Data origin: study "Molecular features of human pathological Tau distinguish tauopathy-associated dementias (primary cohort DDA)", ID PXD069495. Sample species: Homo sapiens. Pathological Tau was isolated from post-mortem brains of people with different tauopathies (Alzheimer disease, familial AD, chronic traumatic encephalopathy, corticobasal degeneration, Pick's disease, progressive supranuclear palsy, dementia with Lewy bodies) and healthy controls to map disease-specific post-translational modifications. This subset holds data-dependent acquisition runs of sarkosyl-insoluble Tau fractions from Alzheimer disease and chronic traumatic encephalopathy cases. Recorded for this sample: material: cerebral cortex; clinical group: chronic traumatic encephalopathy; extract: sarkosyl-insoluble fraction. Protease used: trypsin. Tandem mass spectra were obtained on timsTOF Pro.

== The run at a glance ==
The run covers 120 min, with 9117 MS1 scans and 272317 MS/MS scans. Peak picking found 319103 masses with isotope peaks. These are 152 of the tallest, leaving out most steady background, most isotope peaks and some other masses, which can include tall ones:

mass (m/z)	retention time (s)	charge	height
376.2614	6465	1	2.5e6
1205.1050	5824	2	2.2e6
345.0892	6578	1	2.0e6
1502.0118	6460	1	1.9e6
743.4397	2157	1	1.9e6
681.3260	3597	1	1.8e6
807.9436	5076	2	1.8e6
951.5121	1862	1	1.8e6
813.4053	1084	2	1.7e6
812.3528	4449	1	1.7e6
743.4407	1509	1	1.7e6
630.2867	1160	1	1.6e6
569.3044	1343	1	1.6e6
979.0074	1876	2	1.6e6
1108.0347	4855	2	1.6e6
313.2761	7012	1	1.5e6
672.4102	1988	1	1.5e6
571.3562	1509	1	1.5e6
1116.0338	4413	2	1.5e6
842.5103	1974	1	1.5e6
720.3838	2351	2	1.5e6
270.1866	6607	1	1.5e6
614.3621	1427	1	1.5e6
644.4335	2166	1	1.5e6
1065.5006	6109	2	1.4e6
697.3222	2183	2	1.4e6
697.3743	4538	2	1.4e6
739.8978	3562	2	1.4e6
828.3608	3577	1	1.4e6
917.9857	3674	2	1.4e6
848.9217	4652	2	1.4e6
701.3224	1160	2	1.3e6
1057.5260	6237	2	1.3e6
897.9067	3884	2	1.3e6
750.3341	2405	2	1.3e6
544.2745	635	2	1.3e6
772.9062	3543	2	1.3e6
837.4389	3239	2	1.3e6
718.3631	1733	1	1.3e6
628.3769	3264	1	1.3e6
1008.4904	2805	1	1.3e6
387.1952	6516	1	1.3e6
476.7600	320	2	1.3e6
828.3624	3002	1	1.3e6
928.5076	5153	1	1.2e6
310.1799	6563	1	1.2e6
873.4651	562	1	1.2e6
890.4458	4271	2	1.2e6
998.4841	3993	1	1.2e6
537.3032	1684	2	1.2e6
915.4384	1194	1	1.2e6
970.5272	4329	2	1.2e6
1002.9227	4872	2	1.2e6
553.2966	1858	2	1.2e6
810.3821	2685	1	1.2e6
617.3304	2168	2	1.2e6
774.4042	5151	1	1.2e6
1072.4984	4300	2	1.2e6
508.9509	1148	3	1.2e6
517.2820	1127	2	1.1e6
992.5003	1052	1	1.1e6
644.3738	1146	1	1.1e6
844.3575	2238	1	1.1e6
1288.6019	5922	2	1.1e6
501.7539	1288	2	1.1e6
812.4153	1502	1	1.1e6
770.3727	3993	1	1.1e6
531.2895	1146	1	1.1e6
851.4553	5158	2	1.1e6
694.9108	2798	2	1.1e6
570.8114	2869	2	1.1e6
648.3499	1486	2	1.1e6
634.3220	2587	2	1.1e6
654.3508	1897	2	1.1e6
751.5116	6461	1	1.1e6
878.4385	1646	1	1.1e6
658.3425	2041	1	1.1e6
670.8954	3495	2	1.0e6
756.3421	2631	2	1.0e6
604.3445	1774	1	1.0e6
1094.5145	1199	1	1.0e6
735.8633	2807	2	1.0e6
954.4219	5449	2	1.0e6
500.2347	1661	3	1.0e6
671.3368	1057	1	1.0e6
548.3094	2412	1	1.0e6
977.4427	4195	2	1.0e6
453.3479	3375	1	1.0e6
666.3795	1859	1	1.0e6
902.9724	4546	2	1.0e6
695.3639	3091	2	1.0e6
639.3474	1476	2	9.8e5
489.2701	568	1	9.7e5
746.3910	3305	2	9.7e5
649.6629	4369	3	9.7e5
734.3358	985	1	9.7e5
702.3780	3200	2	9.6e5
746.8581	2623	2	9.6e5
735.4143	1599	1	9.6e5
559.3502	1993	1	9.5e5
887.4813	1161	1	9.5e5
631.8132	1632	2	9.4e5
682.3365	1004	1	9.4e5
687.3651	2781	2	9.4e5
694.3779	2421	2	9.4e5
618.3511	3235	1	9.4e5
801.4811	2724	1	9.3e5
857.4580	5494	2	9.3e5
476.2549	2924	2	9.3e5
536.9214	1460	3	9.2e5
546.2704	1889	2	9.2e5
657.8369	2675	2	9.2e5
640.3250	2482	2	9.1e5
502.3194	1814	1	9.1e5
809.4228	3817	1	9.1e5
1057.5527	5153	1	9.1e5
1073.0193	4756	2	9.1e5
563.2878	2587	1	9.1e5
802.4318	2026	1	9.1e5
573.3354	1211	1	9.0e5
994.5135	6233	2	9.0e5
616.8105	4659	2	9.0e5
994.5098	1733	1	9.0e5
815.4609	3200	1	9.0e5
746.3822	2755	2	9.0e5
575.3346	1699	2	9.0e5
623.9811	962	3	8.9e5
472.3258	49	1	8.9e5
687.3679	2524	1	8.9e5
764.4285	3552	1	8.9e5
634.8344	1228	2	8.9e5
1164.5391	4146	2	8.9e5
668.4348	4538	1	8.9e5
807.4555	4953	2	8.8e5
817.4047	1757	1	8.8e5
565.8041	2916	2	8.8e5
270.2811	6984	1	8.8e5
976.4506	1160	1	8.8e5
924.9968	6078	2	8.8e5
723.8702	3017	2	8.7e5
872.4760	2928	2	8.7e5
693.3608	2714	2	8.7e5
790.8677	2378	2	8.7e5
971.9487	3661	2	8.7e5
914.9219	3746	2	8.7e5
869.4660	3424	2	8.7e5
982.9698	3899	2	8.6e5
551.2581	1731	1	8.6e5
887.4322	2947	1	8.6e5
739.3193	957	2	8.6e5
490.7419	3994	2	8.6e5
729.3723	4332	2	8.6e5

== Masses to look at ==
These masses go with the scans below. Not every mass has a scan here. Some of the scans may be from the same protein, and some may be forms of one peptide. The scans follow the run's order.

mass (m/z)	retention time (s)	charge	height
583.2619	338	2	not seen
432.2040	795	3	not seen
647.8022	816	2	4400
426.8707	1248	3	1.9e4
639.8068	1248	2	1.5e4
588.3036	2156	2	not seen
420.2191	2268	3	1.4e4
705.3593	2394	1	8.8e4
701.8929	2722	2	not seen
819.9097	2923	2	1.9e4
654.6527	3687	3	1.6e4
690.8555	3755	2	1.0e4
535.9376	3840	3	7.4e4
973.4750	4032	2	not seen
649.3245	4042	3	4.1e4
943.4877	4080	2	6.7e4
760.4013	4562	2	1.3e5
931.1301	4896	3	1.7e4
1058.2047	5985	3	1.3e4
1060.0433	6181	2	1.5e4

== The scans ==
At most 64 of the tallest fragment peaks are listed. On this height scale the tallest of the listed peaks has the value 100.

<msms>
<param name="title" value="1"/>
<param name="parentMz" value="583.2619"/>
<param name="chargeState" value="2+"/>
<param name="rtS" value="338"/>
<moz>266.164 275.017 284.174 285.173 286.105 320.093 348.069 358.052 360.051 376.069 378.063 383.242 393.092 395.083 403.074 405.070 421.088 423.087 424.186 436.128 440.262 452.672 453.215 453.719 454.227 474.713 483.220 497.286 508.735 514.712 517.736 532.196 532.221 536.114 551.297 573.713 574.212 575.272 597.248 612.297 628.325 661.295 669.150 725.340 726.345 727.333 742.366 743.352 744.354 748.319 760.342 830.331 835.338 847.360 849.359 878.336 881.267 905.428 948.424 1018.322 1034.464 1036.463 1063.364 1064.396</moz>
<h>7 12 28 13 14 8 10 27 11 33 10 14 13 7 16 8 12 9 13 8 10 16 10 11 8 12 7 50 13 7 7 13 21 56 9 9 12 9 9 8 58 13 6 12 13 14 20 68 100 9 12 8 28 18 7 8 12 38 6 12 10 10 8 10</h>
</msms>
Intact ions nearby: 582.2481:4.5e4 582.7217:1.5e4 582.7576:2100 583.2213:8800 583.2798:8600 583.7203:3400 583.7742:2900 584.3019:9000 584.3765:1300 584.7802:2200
Peak labels:
440.262	y4
742.366	y6
905.428	y7
453.215	y7(2+)
1034.464	y8
517.736	y8(2+)
551.297	y5-NH3
725.340	y6-NH3
508.735	y8-H2O(2+)
453.719	y7(2+) M+1
Best hit: MEYC(+71.04)QHGVK
Estimated probability: 0.70
Protein: Cytosolic 10-formyltetrahydrofolate dehydrogenase (ALDH1L1, O75891), if the peptide is right

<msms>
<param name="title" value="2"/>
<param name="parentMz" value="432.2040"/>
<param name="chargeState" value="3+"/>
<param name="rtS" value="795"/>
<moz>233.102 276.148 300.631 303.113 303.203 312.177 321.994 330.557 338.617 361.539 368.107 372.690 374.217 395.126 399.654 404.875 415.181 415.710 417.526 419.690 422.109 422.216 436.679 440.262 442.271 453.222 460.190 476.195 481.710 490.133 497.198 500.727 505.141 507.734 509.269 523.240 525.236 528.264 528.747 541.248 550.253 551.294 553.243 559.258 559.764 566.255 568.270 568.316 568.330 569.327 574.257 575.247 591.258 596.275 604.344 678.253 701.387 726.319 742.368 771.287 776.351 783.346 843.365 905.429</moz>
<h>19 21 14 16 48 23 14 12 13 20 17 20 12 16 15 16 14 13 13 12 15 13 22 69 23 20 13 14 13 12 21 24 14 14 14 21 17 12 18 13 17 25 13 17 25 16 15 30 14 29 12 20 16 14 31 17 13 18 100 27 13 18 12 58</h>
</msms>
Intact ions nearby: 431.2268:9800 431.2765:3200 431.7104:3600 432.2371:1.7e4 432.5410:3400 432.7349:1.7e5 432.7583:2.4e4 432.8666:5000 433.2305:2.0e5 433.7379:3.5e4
Peak labels:
303.203	y3
440.262	y4
568.316	y5
742.368	y6
905.429	y7
453.222	y7(2+)
591.258	y9(2+)
551.294	y5-NH3
276.148	y5-NH3(2+)
559.258	y9-CH4SO(2+)
422.216	internal QHGV
Best hit: LM(+15.99)EYC(+71.04)QHGVK
Estimated probability: 0.99
Protein: Cytosolic 10-formyltetrahydrofolate dehydrogenase (ALDH1L1, O75891)

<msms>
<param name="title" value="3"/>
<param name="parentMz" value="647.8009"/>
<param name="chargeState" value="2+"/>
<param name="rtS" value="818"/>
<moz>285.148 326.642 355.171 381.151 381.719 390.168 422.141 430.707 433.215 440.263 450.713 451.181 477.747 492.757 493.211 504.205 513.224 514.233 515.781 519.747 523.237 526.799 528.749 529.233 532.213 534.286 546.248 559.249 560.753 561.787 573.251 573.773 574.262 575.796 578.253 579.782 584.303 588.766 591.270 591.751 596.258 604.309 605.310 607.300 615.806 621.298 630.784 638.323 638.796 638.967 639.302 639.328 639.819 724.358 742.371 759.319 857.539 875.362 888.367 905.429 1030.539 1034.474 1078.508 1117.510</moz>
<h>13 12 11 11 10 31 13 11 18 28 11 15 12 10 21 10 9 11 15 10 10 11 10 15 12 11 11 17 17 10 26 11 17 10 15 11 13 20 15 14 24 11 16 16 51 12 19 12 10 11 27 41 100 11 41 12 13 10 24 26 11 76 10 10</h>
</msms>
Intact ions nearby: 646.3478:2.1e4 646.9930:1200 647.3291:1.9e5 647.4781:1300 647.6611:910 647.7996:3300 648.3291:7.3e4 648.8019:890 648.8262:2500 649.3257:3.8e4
The same neutral mass as scan 2, in a different charge state and at about the same time. Recurring here: scan 2's y4, y6 and y7.
Peak labels:
440.263	y4
742.371	y6
905.429	y7
1034.474	y8
390.168	b3
1117.510	y9-CH4SO
638.796	precursor-H2O(2+)
Best hit: LM(+15.99)EYC(+71.04)QHGVK
Estimated probability: 0.90
Protein: Cytosolic 10-formyltetrahydrofolate dehydrogenase (ALDH1L1, O75891)

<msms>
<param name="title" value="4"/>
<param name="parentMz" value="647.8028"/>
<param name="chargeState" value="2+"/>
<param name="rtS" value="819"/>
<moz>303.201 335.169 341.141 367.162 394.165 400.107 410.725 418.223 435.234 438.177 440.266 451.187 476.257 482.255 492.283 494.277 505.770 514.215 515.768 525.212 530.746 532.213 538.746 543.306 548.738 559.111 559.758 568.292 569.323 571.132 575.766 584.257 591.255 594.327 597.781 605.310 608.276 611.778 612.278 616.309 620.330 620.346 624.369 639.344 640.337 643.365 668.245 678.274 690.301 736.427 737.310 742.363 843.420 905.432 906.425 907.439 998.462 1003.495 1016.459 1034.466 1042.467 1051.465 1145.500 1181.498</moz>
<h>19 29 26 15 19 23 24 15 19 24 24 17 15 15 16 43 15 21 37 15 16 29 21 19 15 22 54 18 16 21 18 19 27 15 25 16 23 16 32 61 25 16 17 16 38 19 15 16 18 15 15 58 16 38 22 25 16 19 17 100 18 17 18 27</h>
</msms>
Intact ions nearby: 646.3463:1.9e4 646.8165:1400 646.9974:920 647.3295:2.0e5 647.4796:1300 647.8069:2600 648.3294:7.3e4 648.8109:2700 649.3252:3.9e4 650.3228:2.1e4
Same neutral mass as scan 2, in a different charge state and at about the same time. The peaks in common include scan 2's y3, y4, y6, y7 and y9(2+).
Peak labels:
303.201	y3
440.266	y4
742.363	y6
905.432	y7
1034.466	y8
1181.498	y9
591.255	y9(2+)
525.212	b8(2+)
1016.459	y8-H2O
Best hit: LM(+15.99)EYC(+71.04)QHGVK
Estimated probability: 0.99
Protein: Cytosolic 10-formyltetrahydrofolate dehydrogenase (ALDH1L1, O75891)

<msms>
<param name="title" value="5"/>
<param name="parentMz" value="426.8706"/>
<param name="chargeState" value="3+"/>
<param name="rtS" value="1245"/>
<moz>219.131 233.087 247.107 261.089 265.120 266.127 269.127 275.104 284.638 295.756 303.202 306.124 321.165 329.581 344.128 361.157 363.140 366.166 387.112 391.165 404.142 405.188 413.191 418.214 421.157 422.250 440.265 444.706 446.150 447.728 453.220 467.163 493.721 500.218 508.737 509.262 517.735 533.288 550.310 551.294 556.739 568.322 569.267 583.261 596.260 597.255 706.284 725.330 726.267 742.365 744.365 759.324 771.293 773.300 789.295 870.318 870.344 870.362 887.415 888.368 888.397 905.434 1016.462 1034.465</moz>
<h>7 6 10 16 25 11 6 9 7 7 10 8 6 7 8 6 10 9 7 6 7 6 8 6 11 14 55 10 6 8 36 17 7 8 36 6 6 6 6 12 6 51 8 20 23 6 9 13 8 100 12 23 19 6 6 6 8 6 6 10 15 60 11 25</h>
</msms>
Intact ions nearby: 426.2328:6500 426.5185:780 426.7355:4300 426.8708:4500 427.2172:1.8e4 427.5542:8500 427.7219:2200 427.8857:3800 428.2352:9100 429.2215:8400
Compared with scan 3, this peptide measures about 16.00 Da lighter. Shared peaks include that scan's y4, y6, y7 and y8.
Peak labels:
303.202	y3
440.265	y4
568.322	y5
742.365	y6
905.434	y7
453.220	y7(2+)
1034.465	y8
517.735	y8(2+)
583.261	y9(2+)
422.250	y4-H2O
551.294	y5-NH3
725.330	y6-NH3
888.397	y7-NH3
444.706	y7-NH3(2+)
1016.462	y8-H2O
508.737	y8-H2O(2+)
261.089	internal ME
266.127	internal QH
467.163	internal EYC(+71.04)
Best hit: LMEYC(+71.04)QHGVK
Estimated probability: 0.99
Protein: Cytosolic 10-formyltetrahydrofolate dehydrogenase (ALDH1L1, O75891)

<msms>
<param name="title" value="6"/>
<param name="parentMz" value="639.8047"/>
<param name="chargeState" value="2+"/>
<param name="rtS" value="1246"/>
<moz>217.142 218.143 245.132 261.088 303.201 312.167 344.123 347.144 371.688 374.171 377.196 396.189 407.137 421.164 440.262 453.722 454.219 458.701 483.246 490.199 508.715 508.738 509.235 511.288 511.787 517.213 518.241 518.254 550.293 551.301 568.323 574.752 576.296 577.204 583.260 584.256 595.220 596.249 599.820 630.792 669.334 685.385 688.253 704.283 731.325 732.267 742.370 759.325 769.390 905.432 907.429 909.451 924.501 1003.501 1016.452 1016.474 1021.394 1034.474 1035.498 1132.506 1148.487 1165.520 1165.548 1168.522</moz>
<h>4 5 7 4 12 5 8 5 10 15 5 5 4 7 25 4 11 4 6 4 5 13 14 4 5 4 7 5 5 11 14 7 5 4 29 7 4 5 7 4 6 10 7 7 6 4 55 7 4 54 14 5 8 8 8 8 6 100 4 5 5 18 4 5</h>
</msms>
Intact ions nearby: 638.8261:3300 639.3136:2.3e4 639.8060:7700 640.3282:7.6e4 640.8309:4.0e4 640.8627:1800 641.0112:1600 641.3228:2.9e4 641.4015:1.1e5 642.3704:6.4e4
Same neutral mass as scan 5, in a different charge state and at about the same time. The peaks in common include that scan's y3, y4, y5, y6, y7, y8 and y9(2+).
Peak labels:
303.201	y3
440.262	y4
568.323	y5
742.370	y6
371.688	y6(2+)
905.432	y7
1034.474	y8
1165.520	y9
583.260	y9(2+)
245.132	b2
374.171	b3
517.213	b8(2+)
1132.506	b9
551.301	y5-NH3
1016.452	y8-H2O
508.738	y8-H2O(2+)
509.235	y8-NH3(2+)
1148.487	y9-NH3
574.752	y9-NH3(2+)
630.792	precursor-H2O(2+)
595.220	internal EYC(+71.04)Q
Best hit: LMEYC(+71.04)QHGVK
Estimated probability: 0.99
Protein: Cytosolic 10-formyltetrahydrofolate dehydrogenase (ALDH1L1, O75891)

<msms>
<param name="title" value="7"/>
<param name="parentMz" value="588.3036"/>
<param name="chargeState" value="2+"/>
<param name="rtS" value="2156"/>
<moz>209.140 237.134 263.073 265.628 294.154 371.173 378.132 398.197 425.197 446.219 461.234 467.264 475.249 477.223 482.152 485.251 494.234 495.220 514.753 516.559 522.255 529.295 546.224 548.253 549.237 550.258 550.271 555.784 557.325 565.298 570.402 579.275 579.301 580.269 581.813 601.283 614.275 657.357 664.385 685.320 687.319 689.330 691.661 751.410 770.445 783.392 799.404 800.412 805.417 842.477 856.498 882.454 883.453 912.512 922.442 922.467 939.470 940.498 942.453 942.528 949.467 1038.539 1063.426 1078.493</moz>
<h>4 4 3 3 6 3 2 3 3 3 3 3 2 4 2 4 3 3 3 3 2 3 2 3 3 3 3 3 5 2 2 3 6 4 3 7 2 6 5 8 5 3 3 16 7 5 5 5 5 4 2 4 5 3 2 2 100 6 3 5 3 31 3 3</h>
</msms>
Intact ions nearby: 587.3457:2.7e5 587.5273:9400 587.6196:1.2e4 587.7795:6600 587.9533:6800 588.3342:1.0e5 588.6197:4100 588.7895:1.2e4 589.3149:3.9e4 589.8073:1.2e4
Peak labels:
664.385	y5
751.410	y6
882.454	y7
939.470	y8
1038.539	y9
237.134	b2
294.154	b3
425.197	b4
922.442	y8-NH3
461.234	y8-H2O(2+)
209.140	a2
579.301	precursor-H2O(2+)
Best hit: HVGMSIQTFR
Estimated probability: 0.99
Protein: Cytosolic 10-formyltetrahydrofolate dehydrogenase (ALDH1L1, O75891)

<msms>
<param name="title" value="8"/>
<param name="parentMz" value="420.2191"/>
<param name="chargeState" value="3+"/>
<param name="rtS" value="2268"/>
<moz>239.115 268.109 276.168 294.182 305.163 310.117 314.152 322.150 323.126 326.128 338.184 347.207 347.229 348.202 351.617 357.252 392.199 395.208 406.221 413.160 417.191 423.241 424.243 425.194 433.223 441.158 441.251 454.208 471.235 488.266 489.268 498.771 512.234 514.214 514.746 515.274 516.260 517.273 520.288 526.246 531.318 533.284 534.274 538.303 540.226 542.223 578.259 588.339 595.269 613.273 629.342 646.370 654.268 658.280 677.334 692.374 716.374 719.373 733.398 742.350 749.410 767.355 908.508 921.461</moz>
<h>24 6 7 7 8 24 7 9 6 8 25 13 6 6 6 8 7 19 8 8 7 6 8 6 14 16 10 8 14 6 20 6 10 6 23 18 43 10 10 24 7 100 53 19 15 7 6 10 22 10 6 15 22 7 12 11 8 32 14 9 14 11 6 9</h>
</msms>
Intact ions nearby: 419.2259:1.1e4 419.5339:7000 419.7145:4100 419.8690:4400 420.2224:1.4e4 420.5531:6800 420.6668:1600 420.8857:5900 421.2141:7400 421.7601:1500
Peak labels:
533.284	y4
646.370	y5
733.398	y6
921.461	y8
239.115	b2
338.184	b3
395.208	b4
526.246	b5
613.273	b6
305.163	y2-NH3
515.274	y4-H2O
516.260	y4-NH3
629.342	y5-NH3
716.374	y6-NH3
595.269	b6-H2O
Best hit: THVGMSIQT(-18.01)FR
Estimated probability: 0.80
Protein: Cytosolic 10-formyltetrahydrofolate dehydrogenase (ALDH1L1, O75891), if the peptide is right

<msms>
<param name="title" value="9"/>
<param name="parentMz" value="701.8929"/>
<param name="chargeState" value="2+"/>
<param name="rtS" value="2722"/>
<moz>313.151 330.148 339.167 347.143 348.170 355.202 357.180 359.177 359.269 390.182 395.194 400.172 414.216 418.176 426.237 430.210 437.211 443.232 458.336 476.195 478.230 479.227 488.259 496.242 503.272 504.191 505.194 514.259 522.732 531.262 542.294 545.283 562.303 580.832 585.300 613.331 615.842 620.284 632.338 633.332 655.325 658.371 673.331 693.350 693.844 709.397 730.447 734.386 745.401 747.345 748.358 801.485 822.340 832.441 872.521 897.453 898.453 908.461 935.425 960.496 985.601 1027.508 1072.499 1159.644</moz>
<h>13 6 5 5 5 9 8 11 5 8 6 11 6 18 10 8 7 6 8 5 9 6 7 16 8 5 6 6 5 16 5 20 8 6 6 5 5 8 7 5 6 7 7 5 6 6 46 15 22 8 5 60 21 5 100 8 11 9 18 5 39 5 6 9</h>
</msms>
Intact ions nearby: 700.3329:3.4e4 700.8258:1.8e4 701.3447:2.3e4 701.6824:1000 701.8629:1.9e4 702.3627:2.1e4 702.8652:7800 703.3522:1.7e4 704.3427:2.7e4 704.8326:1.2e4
Peak labels:
359.269	y3
458.336	y4
730.447	y7
801.485	y8
872.521	y9
985.601	y10
1159.644	y11
615.842	y12(2+)
418.176	b4
531.262	b5
673.331	b7
400.172	b4-H2O
655.325	b7-H2O
390.182	a4
359.177	internal AC(+71.04)L
430.210	internal AAC(+71.04)L
Best hit: TAAC(+71.04)LAAGNTVVIK
Estimated probability: 0.99
Protein: Cytosolic 10-formyltetrahydrofolate dehydrogenase (ALDH1L1, O75891)

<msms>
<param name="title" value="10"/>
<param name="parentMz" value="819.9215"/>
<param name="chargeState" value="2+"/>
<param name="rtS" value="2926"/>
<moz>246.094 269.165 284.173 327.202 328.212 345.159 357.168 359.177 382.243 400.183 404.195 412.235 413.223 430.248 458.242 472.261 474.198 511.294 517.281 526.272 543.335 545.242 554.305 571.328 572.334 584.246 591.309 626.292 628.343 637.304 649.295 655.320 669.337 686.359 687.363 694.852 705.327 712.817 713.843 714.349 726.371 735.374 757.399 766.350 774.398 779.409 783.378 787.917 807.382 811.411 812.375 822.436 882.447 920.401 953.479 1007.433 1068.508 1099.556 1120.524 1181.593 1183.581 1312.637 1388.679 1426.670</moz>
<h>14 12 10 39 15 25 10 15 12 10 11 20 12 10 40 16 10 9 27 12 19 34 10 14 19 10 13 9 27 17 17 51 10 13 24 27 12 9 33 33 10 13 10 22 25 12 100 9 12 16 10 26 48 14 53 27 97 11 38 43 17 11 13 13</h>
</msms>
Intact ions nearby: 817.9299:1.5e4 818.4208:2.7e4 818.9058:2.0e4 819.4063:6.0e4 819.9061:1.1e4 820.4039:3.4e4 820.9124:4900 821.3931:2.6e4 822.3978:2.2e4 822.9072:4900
Peak labels:
284.173	y2
412.235	y3
526.272	y4
655.320	y5
783.378	y6
882.447	y7
953.479	y8
1068.508	y9
1181.593	y10
591.309	y10(2+)
1312.637	y11
1426.670	y12
713.843	y12(2+)
327.202	b3
458.242	b4
571.328	b5
686.359	b6
757.399	b7
637.304	y5-H2O
766.350	y6-NH3
705.327	y12-NH3(2+)
554.305	b5-NH3
669.337	b6-NH3
430.248	a4
543.335	a5
811.411	precursor-NH3(2+)
345.159	internal VNM
359.177	internal NML
714.349	y12(2+) M+1
Best hit: LVNMLDAVQENQHK
Estimated probability: 0.99
Protein: Caveolae-associated protein 2 (CAVIN2, O95810)

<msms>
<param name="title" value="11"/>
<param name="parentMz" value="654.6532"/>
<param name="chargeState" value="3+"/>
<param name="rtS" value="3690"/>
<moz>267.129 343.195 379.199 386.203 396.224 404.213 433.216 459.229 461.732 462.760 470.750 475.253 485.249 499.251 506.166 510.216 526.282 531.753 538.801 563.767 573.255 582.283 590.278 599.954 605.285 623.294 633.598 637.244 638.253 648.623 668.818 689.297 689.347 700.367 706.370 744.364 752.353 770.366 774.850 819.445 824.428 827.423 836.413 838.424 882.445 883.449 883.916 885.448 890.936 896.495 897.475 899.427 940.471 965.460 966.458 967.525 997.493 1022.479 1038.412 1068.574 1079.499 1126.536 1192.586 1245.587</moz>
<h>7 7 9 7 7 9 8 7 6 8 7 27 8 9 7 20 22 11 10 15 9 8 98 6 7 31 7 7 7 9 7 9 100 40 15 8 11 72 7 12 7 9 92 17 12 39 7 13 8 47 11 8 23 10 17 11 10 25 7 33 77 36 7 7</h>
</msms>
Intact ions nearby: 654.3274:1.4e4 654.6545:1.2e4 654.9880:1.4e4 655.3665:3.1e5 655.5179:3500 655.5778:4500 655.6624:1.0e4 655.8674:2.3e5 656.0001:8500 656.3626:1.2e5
Peak labels:
404.213	y4
475.253	y5
590.278	y6
689.347	y7
836.413	y8
965.460	y9
1022.479	y10
1079.499	y11
1192.586	y12
510.216	b4
623.294	b5
770.366	b6
883.449	b7
940.471	b8
997.493	b9
499.251	b9(2+)
1126.536	b10
563.767	b10(2+)
386.203	y4-H2O
573.255	y6-NH3
605.285	b5-H2O
706.370	b6-CH4SO
752.353	b6-H2O
461.732	b8-H2O(2+)
899.427	b17-H2O(2+)
Best hit: M(+15.99)PHQLFIGGEFVDAEGAK
Estimated probability: 0.99
Protein: Cytosolic 10-formyltetrahydrofolate dehydrogenase (ALDH1L1, O75891)
Likely also present: LQTAPVPMPDLK (2+, m/z 655.36): b3 343.195, y6 700.367, y8 896.495, y9 967.525, y10 1068.574

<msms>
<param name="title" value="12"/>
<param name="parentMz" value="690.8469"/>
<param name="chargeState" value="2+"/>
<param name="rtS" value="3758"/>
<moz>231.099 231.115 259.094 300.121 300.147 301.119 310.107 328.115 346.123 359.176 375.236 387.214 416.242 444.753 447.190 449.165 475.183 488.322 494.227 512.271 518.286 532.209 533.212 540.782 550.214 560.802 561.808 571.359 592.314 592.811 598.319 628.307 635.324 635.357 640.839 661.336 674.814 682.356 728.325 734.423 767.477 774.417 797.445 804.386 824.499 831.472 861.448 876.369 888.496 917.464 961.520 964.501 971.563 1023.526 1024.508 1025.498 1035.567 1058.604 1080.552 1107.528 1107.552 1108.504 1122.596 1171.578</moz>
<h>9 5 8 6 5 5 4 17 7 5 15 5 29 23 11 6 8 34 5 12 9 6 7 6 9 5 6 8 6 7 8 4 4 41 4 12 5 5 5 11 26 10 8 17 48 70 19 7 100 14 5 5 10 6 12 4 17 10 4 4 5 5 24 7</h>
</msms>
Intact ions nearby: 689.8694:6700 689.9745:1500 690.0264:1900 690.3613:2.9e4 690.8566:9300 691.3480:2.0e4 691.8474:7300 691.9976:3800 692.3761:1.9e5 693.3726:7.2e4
Peak labels:
375.236	y3
488.322	y4
635.357	y5
734.423	y6
831.472	y7
416.242	y7(2+)
888.496	y8
444.753	y8(2+)
1035.567	y9
518.286	y9(2+)
1122.596	y10
561.808	y10(2+)
259.094	b2
346.123	b3
550.214	b5
571.359	y5-CH4SO
767.477	y7-CH4SO
824.499	y8-CH4SO
971.563	y9-CH4SO
1058.604	y10-CH4SO
328.115	b3-H2O
475.183	b4-H2O
532.209	b5-H2O
728.325	b7-H2O
231.099	a2
Best hit: EESFGPVM(+15.99)IISR
Estimated probability: 0.99
Protein: Cytosolic 10-formyltetrahydrofolate dehydrogenase (ALDH1L1, O75891)

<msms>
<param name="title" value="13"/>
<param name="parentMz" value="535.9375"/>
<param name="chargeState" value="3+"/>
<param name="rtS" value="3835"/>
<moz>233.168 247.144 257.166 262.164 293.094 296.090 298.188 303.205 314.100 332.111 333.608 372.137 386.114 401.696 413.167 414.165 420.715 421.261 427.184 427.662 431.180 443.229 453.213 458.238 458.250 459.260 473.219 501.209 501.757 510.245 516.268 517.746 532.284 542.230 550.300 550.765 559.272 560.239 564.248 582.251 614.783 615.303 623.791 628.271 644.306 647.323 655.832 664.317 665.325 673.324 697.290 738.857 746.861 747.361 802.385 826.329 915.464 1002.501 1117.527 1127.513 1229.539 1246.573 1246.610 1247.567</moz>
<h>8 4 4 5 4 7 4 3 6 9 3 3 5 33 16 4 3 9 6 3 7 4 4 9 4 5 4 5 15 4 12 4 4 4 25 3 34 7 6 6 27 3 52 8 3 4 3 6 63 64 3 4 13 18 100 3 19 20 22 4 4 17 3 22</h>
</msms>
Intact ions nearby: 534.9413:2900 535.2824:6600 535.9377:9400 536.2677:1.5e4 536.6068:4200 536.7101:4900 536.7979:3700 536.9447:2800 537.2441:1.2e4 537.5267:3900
Peak labels:
421.261	y3
550.300	y4
665.325	y5
802.385	y6
401.696	y6(2+)
915.464	y7
458.238	y7(2+)
1002.501	y8
501.757	y8(2+)
1117.527	y9
559.272	y9(2+)
1246.573	y10
623.791	y10(2+)
673.324	y11(2+)
746.861	y12(2+)
532.284	y4-H2O
647.323	y5-H2O
1229.539	y10-NH3
614.783	y10-H2O(2+)
664.317	y11-H2O(2+)
233.168	a2
247.144	internal FV
314.100	internal EDS-H2O
332.111	internal EDS
431.180	internal VEDS
453.213	internal DSIH
747.361	y12(2+) M+1
1247.567	y10 M+1
Best hit: LFVEDSIHDEFVR
Estimated probability: 0.99
Protein: Cytosolic 10-formyltetrahydrofolate dehydrogenase (ALDH1L1, O75891)

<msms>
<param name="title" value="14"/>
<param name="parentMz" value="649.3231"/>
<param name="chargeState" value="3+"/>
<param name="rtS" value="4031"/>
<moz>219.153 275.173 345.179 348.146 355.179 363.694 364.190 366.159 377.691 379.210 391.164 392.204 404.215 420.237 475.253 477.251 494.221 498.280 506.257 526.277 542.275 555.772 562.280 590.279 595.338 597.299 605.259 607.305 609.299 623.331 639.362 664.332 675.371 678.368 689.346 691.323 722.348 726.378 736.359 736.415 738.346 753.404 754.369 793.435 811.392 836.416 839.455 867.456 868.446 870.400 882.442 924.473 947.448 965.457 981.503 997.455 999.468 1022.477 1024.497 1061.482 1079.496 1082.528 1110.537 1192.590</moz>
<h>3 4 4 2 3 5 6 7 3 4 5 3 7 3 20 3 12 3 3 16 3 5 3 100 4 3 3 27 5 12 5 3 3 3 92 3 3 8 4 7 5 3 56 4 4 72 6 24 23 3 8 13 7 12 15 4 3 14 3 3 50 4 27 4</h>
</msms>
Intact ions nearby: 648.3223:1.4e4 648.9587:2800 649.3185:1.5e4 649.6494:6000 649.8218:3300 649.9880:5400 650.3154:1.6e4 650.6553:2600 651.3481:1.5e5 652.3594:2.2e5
Compared with scan 11, this peptide measures about 15.99 Da lighter. The peaks in common include scan 11's y5, y6, y7, y8, y9, y10, y11 and y12. Shifted by that mass: scan 11's b4 to 494.221, b5 to 607.305, b6 to 754.369, b7 to 867.456, b8 to 924.473.
Peak labels:
275.173	y3
404.215	y4
475.253	y5
590.279	y6
689.346	y7
345.179	y7(2+)
836.416	y8
965.457	y9
1022.477	y10
1079.496	y11
1192.590	y12
366.159	b3
494.221	b4
607.305	b5
754.369	b6
377.691	b6(2+)
867.456	b7
924.473	b8
981.503	b9
1110.537	b10
555.772	b10(2+)
736.359	b13(2+)
947.448	y9-H2O
1061.482	y11-H2O
348.146	b3-H2O
726.378	a6
839.455	a7
379.210	internal HQL
391.164	internal GGEF
526.277	internal HQLF
623.331	internal PHQLF
736.415	internal PHQLFI
Best hit: MPHQLFIGGEFVDAEGAK
Estimated probability: 0.99
Protein: Cytosolic 10-formyltetrahydrofolate dehydrogenase (ALDH1L1, O75891)

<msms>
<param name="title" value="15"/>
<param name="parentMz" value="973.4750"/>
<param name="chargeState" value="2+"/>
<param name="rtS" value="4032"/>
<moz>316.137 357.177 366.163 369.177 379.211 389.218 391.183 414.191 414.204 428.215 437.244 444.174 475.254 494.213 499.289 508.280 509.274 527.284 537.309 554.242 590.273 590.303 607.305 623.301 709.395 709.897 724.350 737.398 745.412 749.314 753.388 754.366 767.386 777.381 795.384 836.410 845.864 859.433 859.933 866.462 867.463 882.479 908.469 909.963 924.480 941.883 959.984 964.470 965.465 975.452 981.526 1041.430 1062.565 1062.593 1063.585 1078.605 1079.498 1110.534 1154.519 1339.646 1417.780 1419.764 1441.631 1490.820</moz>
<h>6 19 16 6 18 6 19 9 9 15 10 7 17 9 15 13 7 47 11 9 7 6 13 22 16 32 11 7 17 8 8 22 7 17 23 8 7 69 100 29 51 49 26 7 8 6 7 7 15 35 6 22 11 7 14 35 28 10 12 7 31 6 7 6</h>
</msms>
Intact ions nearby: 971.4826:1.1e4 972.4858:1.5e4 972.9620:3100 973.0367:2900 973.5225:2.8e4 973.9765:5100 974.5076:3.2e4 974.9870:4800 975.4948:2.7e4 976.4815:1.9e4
The same neutral mass as scan 14, at another charge and at about the same time. Recurring here: that scan's b7, b8, b10, y5, y6, y8, y9 and y11.
Peak labels:
475.254	y5
590.273	y6
836.410	y8
965.465	y9
1079.498	y11
1339.646	y13
859.433	y16(2+)
366.163	b3
494.213	b4
607.305	b5
754.366	b6
867.463	b7
924.480	b8
1110.534	b10
964.470	precursor-H2O(2+)
357.177	internal IGGE
379.211	internal HQL
389.218	internal QLF
859.933	y16(2+) M+1
Best hit: MPHQLFIGGEFVDAEGAK
Estimated probability: 0.99
Protein: Cytosolic 10-formyltetrahydrofolate dehydrogenase (ALDH1L1, O75891)

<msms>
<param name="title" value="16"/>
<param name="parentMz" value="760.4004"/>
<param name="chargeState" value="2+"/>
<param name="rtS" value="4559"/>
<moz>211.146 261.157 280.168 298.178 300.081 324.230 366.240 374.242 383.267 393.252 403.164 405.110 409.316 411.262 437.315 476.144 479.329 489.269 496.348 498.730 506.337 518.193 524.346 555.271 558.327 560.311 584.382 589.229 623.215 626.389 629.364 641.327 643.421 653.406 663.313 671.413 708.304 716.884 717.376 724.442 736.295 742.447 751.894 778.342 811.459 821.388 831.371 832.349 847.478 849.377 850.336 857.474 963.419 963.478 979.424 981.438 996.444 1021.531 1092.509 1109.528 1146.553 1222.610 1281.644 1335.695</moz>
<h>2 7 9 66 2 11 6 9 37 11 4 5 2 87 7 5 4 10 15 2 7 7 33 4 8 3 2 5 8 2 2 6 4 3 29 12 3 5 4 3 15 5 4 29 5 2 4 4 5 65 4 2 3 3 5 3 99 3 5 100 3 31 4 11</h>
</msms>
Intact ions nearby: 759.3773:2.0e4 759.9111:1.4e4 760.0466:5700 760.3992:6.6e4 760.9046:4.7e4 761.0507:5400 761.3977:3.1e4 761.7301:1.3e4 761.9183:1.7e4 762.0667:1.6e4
Peak labels:
261.157	y2
374.242	y3
489.269	y4
663.313	y5
778.342	y6
849.377	y7
996.444	y8
498.730	y8(2+)
1109.528	y9
555.271	y9(2+)
1222.610	y10
1335.695	y11
716.884	y12(2+)
298.178	b3
411.262	b4
524.346	b5
671.413	b6
742.447	b7
857.474	b8
1146.553	b10
831.371	y7-H2O
832.349	y7-NH3
979.424	y8-NH3
1092.509	y9-NH3
280.168	b3-H2O
393.252	b4-H2O
506.337	b5-H2O
653.406	b6-H2O
724.442	b7-H2O
383.267	a4
496.348	a5
643.421	a6
751.894	precursor-NH3(2+)
211.146	internal PL
324.230	internal PLI
403.164	internal C(+71.04)DL
405.110	internal DC(+71.04)D
437.315	internal PLII
476.144	internal ADC(+71.04)D
518.193	internal DC(+71.04)DL
584.382	internal PLIIF
Best hit: SPLIIFADC(+71.04)DLNK
Estimated probability: 0.99
Protein: Cytosolic 10-formyltetrahydrofolate dehydrogenase (ALDH1L1, O75891)

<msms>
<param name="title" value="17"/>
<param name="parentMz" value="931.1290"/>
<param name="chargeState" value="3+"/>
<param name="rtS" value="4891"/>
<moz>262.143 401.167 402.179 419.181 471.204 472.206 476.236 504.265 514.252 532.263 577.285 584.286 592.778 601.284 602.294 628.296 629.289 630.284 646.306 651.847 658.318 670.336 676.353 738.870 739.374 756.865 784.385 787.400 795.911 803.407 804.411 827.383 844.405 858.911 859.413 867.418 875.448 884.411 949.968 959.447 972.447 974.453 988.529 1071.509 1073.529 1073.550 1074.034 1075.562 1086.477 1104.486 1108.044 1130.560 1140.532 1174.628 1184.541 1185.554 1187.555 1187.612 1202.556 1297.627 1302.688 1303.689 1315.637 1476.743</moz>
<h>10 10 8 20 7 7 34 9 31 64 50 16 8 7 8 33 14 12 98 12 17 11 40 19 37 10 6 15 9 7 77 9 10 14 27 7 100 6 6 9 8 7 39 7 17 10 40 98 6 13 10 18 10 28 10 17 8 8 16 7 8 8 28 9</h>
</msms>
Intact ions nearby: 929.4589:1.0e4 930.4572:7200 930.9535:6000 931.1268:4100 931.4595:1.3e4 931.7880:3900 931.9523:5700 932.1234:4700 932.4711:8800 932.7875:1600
Peak labels:
262.143	y2
476.236	y4
577.285	y5
676.353	y6
804.411	y7
875.448	y8
988.529	y9
1075.562	y10
1174.628	y11
1302.688	y12
651.847	y12(2+)
1476.743	y13
738.870	y13(2+)
1073.529	y20(2+)
1130.560	y21(2+)
419.181	b4
532.263	b5
646.306	b6
844.405	b8
1202.556	b12
1315.637	b13
401.167	b4-H2O
514.252	b5-H2O
628.296	b6-H2O
827.383	b8-NH3
1184.541	b12-H2O
1297.627	b13-H2O
504.265	a5
402.179	internal C(+71.04)QV
1074.034	y20(2+) M+1
1303.689	y12 M+1
Best hit: TSETINPTDGSVIC(+71.04)QVSLAQVTDVDK
Estimated probability: 0.99
Protein: Cytosolic 10-formyltetrahydrofolate dehydrogenase (ALDH1L1, O75891)

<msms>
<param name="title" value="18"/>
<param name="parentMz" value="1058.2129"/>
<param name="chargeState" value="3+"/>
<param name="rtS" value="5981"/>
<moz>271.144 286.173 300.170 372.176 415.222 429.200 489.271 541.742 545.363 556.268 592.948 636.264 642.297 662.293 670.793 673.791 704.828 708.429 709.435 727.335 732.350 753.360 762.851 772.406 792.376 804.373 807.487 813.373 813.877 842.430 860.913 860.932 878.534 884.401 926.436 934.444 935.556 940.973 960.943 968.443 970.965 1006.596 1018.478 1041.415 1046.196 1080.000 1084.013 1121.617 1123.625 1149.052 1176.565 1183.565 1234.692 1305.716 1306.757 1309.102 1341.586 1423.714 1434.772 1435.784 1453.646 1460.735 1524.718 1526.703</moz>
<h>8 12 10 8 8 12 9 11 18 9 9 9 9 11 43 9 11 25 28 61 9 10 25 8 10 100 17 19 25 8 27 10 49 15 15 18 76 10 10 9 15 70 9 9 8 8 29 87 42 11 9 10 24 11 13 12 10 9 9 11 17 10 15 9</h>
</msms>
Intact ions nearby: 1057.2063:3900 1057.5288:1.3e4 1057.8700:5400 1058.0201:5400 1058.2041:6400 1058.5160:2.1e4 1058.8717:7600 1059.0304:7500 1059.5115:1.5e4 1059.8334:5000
Peak labels:
545.363	y5
708.429	y6
807.487	y7
878.534	y8
935.556	y9
1006.596	y10
1121.617	y11
1234.692	y12
1305.716	y13
1434.772	y14
541.742	b9(2+)
670.793	b11(2+)
1453.646	b12
727.335	b12(2+)
1524.718	b13
762.851	b13(2+)
813.373	b14(2+)
934.444	b16(2+)
1084.013	b19(2+)
1183.565	b22(2+)
804.373	b14-H2O(2+)
860.913	b15-H2O(2+)
960.943	b17-H2O(2+)
286.173	internal LAT
372.176	internal EEL
429.200	internal EALD
813.877	b14(2+) M+1
1435.784	y14 M+1
Best hit: LADLM(+15.99)EQHQEELATIEALDAGAVYTLALK
Estimated probability: 0.99
Protein: Cytosolic 10-formyltetrahydrofolate dehydrogenase (ALDH1L1, O75891)

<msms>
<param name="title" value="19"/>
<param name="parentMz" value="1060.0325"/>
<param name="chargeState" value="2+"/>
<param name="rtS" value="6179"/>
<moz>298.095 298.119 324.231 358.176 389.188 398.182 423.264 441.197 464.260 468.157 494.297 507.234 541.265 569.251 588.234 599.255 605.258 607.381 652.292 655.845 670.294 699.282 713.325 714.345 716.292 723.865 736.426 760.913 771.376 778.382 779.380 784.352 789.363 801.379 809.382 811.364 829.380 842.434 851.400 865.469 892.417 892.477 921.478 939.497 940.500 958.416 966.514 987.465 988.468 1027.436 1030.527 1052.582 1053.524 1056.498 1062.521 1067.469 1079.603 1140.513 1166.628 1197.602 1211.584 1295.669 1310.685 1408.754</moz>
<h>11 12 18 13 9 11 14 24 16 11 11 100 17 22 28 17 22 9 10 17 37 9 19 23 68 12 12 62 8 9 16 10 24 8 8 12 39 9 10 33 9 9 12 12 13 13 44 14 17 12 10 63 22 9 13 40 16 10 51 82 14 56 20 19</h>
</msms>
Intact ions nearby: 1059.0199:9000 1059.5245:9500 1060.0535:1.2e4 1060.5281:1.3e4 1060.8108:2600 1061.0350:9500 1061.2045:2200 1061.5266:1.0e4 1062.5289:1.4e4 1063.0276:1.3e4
Peak labels:
507.234	y4
670.294	y5
1067.469	y8
713.325	b7
939.497	b9
1052.582	b10
921.478	b9-H2O
324.231	internal IIP
398.182	internal PWN
940.500	b9 M+1
Best hit: EPVGVC(+71.04)GIIIPWNYPLM(+15.99)M
Estimated probability: 0.65
Alternatives: EPVGVC(+71.04)GIIIPWNYPLMM(+15.99) 0.15; EPVGVC(+71.04)GIIIPWNYP(+15.99)LMM 0.10
Protein: Cytosolic 10-formyltetrahydrofolate dehydrogenase (ALDH1L1, O75891)

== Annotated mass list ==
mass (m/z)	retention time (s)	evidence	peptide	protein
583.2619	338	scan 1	MEYC(+71.04)QHGVK (uncertain)	ALDH1L1, if the peptide is right
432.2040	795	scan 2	LM(+15.99)EYC(+71.04)QHGVK	ALDH1L1
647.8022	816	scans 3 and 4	LM(+15.99)EYC(+71.04)QHGVK	ALDH1L1
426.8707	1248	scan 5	LMEYC(+71.04)QHGVK	ALDH1L1
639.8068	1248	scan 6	LMEYC(+71.04)QHGVK	ALDH1L1
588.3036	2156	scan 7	HVGMSIQTFR	ALDH1L1
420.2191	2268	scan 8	THVGMSIQT(-18.01)FR (uncertain)	ALDH1L1, if the peptide is right
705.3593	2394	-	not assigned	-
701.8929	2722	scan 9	TAAC(+71.04)LAAGNTVVIK	ALDH1L1
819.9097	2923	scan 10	LVNMLDAVQENQHK	CAVIN2
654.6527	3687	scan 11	M(+15.99)PHQLFIGGEFVDAEGAK	ALDH1L1
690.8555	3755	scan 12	EESFGPVM(+15.99)IISR	ALDH1L1
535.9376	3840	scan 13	LFVEDSIHDEFVR	ALDH1L1
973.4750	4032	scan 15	MPHQLFIGGEFVDAEGAK	ALDH1L1
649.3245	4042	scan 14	MPHQLFIGGEFVDAEGAK	ALDH1L1
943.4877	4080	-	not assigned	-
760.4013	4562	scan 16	SPLIIFADC(+71.04)DLNK	ALDH1L1
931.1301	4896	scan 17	TSETINPTDGSVIC(+71.04)QVSLAQVTDVDK	ALDH1L1
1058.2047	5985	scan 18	LADLM(+15.99)EQHQEELATIEALDAGAVYTLALK	ALDH1L1
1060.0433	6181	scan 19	EPVGVC(+71.04)GIIIPWNYPLM(+15.99)M (site uncertain)	ALDH1L1

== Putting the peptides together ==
- Scans 2, 3, 4, 5, 6, 7, 9, 11, 12, 13, 14, 15, 16, 17, 18 and 19: 10 peptides of Cytosolic 10-formyltetrahydrofolate dehydrogenase (ALDH1L1, O75891). These scans cover residues 420-463, 492-520, 522-531, 562-579, 584-597, 678-690, 713-725, 758-767 and 803-814 of its 902 residues. Scans 1 and 8 may belong here too.